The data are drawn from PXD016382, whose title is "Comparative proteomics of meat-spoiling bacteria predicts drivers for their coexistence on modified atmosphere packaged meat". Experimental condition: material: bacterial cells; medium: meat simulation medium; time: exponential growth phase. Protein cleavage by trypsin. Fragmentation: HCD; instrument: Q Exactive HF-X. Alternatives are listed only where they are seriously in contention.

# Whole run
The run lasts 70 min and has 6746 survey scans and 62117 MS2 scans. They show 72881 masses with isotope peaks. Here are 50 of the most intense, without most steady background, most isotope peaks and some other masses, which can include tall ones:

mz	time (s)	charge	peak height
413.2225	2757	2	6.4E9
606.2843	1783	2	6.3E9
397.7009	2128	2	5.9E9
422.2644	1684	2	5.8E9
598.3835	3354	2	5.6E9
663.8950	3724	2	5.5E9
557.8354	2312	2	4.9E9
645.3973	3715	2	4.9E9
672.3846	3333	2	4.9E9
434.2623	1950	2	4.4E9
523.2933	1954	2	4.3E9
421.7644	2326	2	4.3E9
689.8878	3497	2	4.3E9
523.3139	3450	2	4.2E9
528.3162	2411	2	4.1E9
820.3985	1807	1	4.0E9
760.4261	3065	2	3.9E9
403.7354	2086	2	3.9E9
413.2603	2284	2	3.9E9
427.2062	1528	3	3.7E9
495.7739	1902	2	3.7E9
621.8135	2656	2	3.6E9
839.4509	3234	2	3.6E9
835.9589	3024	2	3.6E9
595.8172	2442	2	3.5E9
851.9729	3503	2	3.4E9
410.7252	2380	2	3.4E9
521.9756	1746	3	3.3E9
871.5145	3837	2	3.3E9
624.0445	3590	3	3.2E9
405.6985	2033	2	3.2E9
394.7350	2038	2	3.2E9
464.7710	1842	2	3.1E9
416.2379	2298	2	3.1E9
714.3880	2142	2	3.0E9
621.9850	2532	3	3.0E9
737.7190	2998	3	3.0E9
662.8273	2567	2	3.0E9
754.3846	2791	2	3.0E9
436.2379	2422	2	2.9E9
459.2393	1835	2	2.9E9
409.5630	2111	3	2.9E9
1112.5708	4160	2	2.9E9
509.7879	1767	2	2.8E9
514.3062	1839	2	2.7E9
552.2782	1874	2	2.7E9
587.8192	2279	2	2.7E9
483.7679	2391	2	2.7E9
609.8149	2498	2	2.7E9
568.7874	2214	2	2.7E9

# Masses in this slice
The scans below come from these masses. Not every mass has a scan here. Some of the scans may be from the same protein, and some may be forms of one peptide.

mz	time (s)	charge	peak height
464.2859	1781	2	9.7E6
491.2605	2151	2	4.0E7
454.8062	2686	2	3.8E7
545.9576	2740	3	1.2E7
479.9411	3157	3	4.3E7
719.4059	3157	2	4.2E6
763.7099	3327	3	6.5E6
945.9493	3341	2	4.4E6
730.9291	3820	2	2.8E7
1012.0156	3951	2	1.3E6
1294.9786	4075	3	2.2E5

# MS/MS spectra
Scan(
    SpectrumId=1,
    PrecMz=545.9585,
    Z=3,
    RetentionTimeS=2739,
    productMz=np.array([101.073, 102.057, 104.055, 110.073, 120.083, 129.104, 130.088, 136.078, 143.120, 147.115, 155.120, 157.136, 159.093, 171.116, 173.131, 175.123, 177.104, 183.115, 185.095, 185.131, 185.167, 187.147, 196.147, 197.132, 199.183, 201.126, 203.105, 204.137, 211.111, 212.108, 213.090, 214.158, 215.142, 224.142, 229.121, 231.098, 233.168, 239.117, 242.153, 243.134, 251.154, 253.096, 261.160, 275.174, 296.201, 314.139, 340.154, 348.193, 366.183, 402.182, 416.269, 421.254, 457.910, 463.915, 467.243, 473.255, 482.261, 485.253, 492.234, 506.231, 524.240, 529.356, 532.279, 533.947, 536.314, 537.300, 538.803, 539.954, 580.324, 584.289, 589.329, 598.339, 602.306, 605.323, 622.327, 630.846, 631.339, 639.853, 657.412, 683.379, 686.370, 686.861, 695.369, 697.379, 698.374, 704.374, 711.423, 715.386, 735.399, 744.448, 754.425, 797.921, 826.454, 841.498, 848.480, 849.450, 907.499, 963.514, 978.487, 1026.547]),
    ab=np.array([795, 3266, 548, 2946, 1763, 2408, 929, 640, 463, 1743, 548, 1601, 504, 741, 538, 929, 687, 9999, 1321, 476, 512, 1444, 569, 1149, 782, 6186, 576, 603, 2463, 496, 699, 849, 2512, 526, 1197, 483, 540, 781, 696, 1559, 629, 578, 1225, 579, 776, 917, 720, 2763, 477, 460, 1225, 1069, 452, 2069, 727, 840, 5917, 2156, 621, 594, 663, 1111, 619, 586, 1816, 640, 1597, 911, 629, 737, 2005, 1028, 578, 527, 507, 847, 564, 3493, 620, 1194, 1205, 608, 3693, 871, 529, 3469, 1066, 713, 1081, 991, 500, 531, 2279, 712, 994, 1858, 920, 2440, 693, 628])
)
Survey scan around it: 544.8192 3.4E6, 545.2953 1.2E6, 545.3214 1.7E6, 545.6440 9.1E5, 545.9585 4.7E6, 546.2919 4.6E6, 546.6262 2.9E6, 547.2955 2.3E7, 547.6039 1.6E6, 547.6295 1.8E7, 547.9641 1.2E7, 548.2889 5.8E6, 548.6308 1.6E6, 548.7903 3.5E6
Fragment matches: 201.126 is a2 | 482.261 is y9(2+) | 695.369 is y13-H2O(2+) | 639.853 is y12(2+) | 704.374 is y13(2+) | 102.057 is a1 | 110.073 is imm(H) | 348.193 is y4 | 215.142 is internal-TI | 211.111 is b2-H2O | 963.514 is y9 | 129.104 is y1-H2O | 826.454 is y8 | 485.253 is y5 | 589.329 is y11(2+) | 147.115 is y1 | 538.803 is y10(2+) | 187.147 is internal-TI-CO | 185.095 is internal-TT-H2O | 261.160 is y3 | 229.121 is b2 | 197.132 is internal-TI-H2O | 711.423 is y7 | 598.339 is y6 | 130.088 is y1-NH3 | 539.954 is p-H2O(3+) | 630.846 is y12-H2O(2+) | 473.255 is y9-H2O(2+) | 467.243 is y5-H2O | 340.154 is b3-H2O | 213.090 is internal-ET-H2O | 580.324 is y6-H2O | 251.154 is internal-IH | 204.137 is y2 | 253.096 is internal-HD | 203.105 is internal-TT | 631.339 is y12-NH3(2+) | 231.098 is internal-ET | 366.183 is internal-IHD
Matches:
1. EVETTIHDLLHSGGK, secure

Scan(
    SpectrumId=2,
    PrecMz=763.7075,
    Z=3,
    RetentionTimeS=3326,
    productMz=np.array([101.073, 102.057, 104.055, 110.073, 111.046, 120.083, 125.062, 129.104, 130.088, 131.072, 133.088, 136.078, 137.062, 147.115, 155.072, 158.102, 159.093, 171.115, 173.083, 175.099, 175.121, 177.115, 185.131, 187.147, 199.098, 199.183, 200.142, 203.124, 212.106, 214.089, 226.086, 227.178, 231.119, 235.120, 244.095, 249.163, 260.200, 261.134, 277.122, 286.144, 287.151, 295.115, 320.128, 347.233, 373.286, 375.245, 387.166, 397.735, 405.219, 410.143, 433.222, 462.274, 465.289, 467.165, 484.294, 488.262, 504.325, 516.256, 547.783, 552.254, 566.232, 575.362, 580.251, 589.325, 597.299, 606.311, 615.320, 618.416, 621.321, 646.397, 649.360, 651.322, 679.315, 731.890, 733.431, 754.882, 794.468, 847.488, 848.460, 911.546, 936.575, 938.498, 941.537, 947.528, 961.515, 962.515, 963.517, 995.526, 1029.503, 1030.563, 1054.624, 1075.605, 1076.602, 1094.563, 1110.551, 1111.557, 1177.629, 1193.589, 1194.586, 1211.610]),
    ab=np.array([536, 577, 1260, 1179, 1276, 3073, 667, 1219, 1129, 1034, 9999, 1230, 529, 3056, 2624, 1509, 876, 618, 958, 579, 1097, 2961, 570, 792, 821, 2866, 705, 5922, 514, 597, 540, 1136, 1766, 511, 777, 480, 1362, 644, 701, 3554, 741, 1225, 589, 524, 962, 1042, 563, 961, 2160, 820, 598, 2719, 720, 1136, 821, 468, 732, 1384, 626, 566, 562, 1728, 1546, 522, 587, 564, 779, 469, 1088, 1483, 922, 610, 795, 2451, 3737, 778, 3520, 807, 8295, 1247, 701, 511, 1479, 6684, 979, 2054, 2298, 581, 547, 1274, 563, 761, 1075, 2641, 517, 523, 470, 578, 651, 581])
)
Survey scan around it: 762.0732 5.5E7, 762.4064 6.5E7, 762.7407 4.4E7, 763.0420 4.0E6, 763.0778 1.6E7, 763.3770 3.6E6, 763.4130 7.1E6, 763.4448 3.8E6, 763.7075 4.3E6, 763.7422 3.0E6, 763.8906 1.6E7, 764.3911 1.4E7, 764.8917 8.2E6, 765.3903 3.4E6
Fragment matches: no ion series assigned
Matches: no peptide assigned

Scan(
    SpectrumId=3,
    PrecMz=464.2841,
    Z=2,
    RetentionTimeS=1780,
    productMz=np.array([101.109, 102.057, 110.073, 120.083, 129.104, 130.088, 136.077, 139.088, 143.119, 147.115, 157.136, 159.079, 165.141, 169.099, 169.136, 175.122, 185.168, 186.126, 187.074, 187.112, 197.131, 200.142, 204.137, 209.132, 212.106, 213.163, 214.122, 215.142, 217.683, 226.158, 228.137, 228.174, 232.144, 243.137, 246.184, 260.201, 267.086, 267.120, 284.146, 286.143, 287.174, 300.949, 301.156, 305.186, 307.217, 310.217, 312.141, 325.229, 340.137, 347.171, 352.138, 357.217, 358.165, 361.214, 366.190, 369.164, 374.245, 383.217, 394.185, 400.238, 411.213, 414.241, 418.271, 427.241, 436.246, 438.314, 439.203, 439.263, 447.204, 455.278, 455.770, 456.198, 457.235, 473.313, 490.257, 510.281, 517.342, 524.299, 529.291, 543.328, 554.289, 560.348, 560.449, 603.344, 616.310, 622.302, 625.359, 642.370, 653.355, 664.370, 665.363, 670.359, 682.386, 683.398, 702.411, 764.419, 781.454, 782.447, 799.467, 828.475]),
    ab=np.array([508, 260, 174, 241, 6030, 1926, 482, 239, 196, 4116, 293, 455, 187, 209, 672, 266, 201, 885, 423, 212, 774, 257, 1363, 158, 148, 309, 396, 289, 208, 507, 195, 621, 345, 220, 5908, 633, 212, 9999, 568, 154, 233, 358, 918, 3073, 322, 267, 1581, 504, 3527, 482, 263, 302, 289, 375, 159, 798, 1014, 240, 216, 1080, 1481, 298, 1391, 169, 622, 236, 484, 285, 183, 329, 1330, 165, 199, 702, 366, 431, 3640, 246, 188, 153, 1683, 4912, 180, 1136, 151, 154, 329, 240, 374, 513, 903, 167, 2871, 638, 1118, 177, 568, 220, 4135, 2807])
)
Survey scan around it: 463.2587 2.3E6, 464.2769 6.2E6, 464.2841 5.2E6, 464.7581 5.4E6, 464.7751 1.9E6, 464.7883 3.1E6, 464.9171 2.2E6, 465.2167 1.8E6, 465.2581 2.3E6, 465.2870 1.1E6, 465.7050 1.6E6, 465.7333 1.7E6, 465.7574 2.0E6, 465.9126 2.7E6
Fragment matches: 129.104 is y1-H2O | 246.184 is y2 | 799.467 is y7 | 147.115 is y1 | 682.386 is b6 | 130.088 is y1-NH3 | 554.289 is internal-PVLED | 455.770 is p-NH3(2+) | 603.344 is y5 | 702.411 is y6 | 400.238 is y7(2+) | 665.363 is b6-NH3 | 228.174 is y2-H2O | 781.454 is b7 | 664.370 is b6-H2O | 101.109 is a1 | 226.158 is b2 | 325.229 is b3 | 361.214 is y3 | 653.355 is internal-PVLEDV | 490.257 is y4 | 455.278 is p-H2O(2+) | 307.217 is b3-H2O | 358.165 is internal-LED | 439.263 is internal-PVLE | 310.217 is internal-PVL | 102.057 is imm(E) | 438.314 is b4 | 782.447 is y7-NH3 | 457.235 is internal-VLED | 209.132 is b2-NH3
Matches:
1. KPVLEDVK, secure

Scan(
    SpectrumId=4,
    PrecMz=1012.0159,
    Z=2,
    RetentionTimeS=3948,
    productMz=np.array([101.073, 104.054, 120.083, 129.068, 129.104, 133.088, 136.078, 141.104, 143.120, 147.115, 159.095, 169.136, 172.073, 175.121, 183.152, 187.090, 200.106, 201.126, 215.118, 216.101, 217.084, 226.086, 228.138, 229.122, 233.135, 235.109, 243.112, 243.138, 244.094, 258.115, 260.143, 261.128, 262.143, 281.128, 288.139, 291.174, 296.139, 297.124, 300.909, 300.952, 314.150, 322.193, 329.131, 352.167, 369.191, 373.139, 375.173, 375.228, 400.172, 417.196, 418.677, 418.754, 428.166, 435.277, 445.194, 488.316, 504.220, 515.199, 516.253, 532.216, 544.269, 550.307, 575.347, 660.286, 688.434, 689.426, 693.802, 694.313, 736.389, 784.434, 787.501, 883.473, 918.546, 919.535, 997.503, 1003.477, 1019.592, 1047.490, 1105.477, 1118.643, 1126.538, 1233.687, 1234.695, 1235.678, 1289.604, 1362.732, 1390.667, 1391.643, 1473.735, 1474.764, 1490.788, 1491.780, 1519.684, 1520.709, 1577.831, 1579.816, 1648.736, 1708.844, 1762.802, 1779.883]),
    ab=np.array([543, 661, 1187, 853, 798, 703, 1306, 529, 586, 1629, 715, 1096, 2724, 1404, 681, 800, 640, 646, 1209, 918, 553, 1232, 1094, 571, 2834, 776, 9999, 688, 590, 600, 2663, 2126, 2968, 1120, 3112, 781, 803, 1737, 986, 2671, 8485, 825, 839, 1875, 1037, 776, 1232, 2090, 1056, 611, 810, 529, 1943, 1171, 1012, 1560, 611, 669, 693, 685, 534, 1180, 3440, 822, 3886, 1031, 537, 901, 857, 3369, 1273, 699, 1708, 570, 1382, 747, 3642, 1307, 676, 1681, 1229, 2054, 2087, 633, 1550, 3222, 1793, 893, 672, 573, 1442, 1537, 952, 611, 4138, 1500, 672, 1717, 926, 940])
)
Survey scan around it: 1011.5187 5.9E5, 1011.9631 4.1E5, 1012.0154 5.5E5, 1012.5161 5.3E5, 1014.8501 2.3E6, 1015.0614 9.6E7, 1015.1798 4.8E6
Fragment matches: 243.112 is b3 | 314.150 is b4 | 1577.831 is y14 | 688.434 is y6 | 1019.592 is y9 | 575.347 is y5 | 1362.732 is y12 | 262.143 is y2 | 172.073 is b2 | 375.228 is y3 | 1234.695 is y11 isotope | 1233.687 is y11 | 428.166 is b5-NH3 | 297.124 is b4-NH3 | 918.546 is y8 | 147.115 is y1 | 488.316 is y4 | 1491.780 is y13 isotope | 1490.788 is y13 | 787.501 is y7 | 226.086 is b3-NH3 | 215.118 is a3 | 445.194 is b5 | 1779.883 is y16 | 216.101 is internal-SQ | 129.068 is internal-GA | 660.286 is b7 | 296.139 is b4-H2O | 129.104 is y1-H2O | 373.139 is internal-QED | 532.216 is b6 | 515.199 is b6-NH3 | 104.054 is imm(M) | 201.126 is internal-VT | 200.106 is internal-GAA | 417.196 is a5 | 229.122 is internal-ID | 101.073 is imm(Q)
Matches:
1. NGAAMSQEDVTMVLSLIDK selected as M+1, secure

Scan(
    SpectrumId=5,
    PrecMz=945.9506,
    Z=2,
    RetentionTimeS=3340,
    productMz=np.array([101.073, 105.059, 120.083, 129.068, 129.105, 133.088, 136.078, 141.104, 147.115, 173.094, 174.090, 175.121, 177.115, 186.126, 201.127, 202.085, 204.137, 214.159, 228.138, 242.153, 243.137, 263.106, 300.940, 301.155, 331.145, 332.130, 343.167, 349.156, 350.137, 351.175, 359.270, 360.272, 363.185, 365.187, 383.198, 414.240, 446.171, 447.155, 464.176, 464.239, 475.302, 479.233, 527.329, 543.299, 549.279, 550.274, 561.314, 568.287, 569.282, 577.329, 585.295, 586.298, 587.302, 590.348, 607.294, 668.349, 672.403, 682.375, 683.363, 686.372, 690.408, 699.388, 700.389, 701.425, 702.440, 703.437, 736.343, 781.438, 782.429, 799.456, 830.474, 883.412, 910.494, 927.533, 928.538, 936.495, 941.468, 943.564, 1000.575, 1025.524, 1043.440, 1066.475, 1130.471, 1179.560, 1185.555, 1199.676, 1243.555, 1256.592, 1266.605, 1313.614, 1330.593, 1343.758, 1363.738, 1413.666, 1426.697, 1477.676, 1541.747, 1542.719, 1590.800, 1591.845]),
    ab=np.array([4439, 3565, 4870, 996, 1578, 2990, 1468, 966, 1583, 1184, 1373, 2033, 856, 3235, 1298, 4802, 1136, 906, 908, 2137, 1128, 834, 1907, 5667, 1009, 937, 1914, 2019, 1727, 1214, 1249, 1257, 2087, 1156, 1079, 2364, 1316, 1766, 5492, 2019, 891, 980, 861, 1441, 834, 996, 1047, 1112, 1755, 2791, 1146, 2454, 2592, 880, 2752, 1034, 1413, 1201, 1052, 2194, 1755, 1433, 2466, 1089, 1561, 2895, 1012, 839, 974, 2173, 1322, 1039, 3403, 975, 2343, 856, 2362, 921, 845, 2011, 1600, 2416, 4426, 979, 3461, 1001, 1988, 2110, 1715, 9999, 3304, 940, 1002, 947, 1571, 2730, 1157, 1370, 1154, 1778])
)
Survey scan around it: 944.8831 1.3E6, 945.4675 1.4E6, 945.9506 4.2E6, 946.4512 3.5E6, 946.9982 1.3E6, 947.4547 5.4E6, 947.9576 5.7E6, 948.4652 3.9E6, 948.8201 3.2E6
Fragment matches: 301.155 is b3 | 120.083 is imm(F) | 101.073 is imm(Q) | 1130.471 is y10 | 1330.593 is y12 | 186.126 is y2-H2O | 607.294 is y6 | 1477.676 is y13 | 1066.475 is y10-CH4SO | 414.240 is b4 | 1243.555 is y11 | 1266.605 is b11-H2O | 1043.440 is y9 | 147.115 is y1 | 129.105 is y1-H2O | 543.299 is b5-H2O | 351.175 is y3 | 173.094 is b2 | 204.137 is y2 | 561.314 is b5 | 883.412 is y8 | 736.343 is y7 | 550.274 is y5 | 479.233 is y4 | 1179.560 is y11-CH4SO | 1413.666 is y13-CH4SO
Matches:
1. TAQLFSLSC[Carbamidomethyl]FEGAQM[Oxidation]GK, secure

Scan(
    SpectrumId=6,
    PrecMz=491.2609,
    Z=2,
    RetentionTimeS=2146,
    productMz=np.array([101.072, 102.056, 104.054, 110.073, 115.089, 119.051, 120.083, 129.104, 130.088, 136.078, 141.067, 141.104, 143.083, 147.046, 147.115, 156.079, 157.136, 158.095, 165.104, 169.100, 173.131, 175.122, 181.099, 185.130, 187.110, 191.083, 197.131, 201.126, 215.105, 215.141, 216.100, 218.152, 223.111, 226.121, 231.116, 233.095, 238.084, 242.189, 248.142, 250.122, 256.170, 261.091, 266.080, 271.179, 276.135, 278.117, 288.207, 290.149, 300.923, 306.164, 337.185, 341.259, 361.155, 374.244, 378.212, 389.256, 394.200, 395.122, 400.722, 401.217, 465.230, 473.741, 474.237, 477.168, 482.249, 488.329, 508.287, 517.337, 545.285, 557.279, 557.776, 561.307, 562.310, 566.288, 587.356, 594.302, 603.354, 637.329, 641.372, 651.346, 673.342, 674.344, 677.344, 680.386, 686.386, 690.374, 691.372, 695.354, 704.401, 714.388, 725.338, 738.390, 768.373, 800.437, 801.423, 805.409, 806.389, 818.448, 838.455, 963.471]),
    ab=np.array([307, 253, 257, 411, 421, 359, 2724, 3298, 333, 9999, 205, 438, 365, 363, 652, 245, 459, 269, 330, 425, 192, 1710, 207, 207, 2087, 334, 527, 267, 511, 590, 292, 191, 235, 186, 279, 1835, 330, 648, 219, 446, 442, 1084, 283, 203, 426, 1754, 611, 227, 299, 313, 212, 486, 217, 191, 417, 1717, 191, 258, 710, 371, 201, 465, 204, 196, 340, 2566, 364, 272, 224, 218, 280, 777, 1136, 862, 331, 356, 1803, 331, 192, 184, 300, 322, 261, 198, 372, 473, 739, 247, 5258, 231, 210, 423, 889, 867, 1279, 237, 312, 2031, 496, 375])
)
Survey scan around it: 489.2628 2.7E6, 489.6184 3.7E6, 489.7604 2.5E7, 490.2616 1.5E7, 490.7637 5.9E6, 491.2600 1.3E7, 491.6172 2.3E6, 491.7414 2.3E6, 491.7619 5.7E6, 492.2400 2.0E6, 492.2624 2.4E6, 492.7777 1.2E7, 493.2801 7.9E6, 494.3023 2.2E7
Fragment matches: 136.078 is imm(Y) | 704.401 is y6 | 488.329 is y4 | 187.110 is internal-DV-CO | 818.448 is y7 | 603.354 is y5 | 278.117 is b2 | 389.256 is y3 | 175.122 is y1 | 801.423 is y7-NH3 | 261.091 is b2-NH3 | 800.437 is y7-H2O | 400.722 is y7-H2O(2+) | 288.207 is y2 | 215.141 is internal-TL | 197.131 is internal-TL-H2O | 215.105 is internal-DV | 250.122 is a2 | 686.386 is y6-H2O | 401.217 is y7-NH3(2+) | 216.100 is internal-NT | 158.095 is y1-NH3 | 201.126 is internal-VT | 361.155 is b3-H2O | 271.179 is y2-NH3 | 477.168 is b4-NH3 | 173.131 is internal-VT-CO
Matches:
1. YNTDVTLR, secure

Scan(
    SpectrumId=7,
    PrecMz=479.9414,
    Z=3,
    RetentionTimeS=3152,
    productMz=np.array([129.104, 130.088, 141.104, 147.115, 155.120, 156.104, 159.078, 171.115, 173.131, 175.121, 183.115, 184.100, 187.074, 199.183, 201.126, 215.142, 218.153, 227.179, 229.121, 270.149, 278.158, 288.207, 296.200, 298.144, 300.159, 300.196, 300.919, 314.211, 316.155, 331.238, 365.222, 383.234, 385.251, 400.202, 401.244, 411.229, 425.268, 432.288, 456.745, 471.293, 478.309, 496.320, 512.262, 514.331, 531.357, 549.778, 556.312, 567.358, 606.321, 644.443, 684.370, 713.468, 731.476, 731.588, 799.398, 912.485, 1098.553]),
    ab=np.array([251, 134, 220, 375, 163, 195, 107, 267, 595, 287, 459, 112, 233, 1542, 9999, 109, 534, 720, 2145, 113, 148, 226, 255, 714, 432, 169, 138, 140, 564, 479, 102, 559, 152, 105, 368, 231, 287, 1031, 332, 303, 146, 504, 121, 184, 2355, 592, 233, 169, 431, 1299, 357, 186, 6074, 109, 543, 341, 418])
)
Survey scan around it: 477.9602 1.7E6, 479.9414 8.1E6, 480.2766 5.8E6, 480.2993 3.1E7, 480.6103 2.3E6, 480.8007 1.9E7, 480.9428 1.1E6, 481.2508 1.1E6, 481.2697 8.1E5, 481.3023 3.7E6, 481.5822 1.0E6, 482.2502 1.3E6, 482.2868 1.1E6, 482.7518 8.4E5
Fragment matches: 199.183 is a2 | 227.179 is b2 | 549.778 is y9(2+) | 799.398 is y6 | 606.321 is y10(2+) | 1098.553 is y9 | 684.370 is y5 | 912.485 is y7 | 456.745 is y7(2+) | 175.121 is y1 | 425.268 is y3 | 556.312 is y4 | 288.207 is y2 | 512.262 is y8-H2O(2+) | 270.149 is y4-NH3(2+) | 400.202 is y6(2+)
Matches:
1. ILIGELDQMHLR, secure
Likely co-fragmented peptide: DLSIVTLAK, 2+, precursor 480.30. Ions: 147.115 is y1 | 218.153 is y2 | 229.121 is b2 | 316.155 is b3 | 331.238 is y3 | 432.288 is y4 | 531.357 is y5 | 644.443 is y6 | 731.476 is y7

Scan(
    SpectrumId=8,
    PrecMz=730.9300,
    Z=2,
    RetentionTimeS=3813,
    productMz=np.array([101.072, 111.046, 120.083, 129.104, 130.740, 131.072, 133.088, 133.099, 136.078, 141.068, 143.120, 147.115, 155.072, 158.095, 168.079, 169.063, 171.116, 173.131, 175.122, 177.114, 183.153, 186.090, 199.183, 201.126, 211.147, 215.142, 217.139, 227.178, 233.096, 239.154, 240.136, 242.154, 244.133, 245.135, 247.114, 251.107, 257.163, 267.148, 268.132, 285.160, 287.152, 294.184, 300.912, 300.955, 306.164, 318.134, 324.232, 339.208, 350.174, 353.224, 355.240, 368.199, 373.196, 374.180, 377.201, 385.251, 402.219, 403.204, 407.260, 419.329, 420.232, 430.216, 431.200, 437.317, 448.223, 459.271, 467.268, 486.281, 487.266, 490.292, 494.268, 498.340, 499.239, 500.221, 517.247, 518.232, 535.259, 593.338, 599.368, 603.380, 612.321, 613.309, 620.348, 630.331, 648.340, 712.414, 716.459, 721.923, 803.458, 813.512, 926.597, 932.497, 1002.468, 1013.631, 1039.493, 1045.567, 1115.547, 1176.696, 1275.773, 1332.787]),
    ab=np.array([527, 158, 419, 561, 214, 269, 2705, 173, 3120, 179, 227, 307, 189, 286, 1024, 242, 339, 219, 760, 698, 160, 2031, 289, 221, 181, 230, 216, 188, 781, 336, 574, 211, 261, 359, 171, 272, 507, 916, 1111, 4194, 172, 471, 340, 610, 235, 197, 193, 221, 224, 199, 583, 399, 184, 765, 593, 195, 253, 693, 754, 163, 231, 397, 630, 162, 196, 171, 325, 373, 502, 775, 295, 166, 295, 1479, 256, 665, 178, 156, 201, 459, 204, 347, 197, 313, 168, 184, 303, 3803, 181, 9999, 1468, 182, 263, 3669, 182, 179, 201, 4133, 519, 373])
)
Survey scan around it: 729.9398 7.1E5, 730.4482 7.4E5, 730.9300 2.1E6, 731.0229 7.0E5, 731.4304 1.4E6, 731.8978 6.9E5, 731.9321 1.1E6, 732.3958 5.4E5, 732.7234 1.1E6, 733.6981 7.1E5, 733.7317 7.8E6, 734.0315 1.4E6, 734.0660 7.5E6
Fragment matches: 813.512 is y7 | 285.160 is b3 | 1176.696 is y10 | 721.923 is p-H2O(2+) | 1013.631 is y9 | 136.078 is imm(Y) | 186.090 is b2 | 926.597 is y8 | 268.132 is b3-NH3 | 168.079 is b2-H2O | 267.148 is b3-H2O | 233.096 is internal-YS-H2O | 490.292 is y4 | 175.122 is y1 | 407.260 is y7(2+) | 518.232 is b5-NH3 | 431.200 is b4-NH3 | 377.201 is y3 | 101.072 is a1 | 1275.773 is y11 | 257.163 is a3 | 430.216 is b4-H2O | 1332.787 is y12 | 630.331 is b6-H2O | 716.459 is y6 | 199.183 is internal-LI-CO | 158.095 is a2 | 251.107 is internal-YS | 517.247 is b5-H2O | 169.063 is b2-NH3 | 306.164 is y2 | 420.232 is a4 | 350.174 is internal-VYS | 201.126 is internal-SL | 173.131 is internal-SL-CO | 620.348 is a6 | 448.223 is b4 | 324.232 is internal-LPL | 227.178 is internal-LI | 211.147 is internal-LP | 535.259 is b5 | 648.340 is b6 | 437.317 is internal-LPLI | 183.153 is internal-LP-CO
Matches:
1. QGVYSLPLILAMR, secure

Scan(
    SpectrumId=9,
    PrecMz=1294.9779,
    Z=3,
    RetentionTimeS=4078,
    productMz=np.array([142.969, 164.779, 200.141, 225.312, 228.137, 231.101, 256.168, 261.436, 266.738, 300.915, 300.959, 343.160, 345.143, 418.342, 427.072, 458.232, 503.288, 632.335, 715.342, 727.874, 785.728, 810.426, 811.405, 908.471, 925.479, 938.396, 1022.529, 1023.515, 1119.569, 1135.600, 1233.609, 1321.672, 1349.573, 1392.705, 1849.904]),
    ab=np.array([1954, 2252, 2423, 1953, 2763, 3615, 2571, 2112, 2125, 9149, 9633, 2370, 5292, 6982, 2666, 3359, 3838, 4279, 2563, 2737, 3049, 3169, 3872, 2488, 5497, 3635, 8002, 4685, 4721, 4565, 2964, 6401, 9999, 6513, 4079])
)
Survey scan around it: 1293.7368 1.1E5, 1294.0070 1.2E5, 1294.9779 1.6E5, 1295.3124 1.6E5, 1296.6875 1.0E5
Fragment matches: no ion series assigned
Matches: not identified

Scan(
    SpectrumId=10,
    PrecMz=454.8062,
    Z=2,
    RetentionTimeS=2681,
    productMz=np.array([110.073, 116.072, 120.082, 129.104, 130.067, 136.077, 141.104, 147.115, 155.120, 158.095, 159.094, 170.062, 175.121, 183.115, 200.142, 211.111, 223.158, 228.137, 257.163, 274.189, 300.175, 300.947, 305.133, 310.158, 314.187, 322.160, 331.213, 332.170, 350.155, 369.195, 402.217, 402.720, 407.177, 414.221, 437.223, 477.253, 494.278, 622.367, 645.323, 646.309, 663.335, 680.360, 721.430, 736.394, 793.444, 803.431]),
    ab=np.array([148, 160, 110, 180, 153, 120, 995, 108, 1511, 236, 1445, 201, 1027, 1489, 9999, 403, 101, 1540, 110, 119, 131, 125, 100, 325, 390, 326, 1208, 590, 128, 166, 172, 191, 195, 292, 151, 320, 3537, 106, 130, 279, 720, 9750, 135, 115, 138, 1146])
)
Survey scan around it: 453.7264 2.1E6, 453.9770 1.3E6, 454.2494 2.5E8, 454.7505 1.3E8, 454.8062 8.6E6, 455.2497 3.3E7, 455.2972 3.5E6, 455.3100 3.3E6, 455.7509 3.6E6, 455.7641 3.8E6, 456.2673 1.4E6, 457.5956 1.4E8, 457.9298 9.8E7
Fragment matches: 129.104 is y1-H2O | 110.073 is imm(H) | 147.115 is y1 | 223.158 is a2
Matches:
1. HLLLALTK, uncertain

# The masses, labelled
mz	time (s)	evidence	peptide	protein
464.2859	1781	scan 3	KPVLEDVK	Heptaprenyl diphosphate synthase (A0A2R7ZYA5)
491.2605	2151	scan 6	YNTDVTLR	Heptaprenyl diphosphate synthase (A0A2R7ZYA5)
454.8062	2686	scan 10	HLLLALTK (uncertain)	Heptaprenyl diphosphate synthase (A0A2R7ZYA5), if the peptide is right
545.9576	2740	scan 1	EVETTIHDLLHSGGK	Heptaprenyl diphosphate synthase (A0A2R7ZYA5)
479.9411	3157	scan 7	ILIGELDQMHLR	Heptaprenyl diphosphate synthase (A0A2R7ZYA5)
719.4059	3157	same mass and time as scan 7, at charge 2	ILIGELDQMHLR	Heptaprenyl diphosphate synthase (A0A2R7ZYA5)
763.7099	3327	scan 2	not assigned	-
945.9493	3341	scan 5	TAQLFSLSC[Carbamidomethyl]FEGAQM[Oxidation]GK	Heptaprenyl diphosphate synthase (A0A2R7ZYA5)
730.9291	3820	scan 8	QGVYSLPLILAMR	Heptaprenyl diphosphate synthase (A0A2R7ZYA5)
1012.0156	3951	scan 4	NGAAMSQEDVTMVLSLIDK selected as M+1	Heptaprenyl diphosphate synthase (A0A2R7ZYA5)
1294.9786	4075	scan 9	not assigned	-

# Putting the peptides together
- Scans 1, 3, 4, 5, 6, 7 and 8: 7 peptides of Heptaprenyl diphosphate synthase (CKN69_00745, A0A2R7ZYA5). These scans cover residues 34-48, 149-168, 178-194, 232-252 and 264-282 of its 328 residues. Scan 10 may belong here too.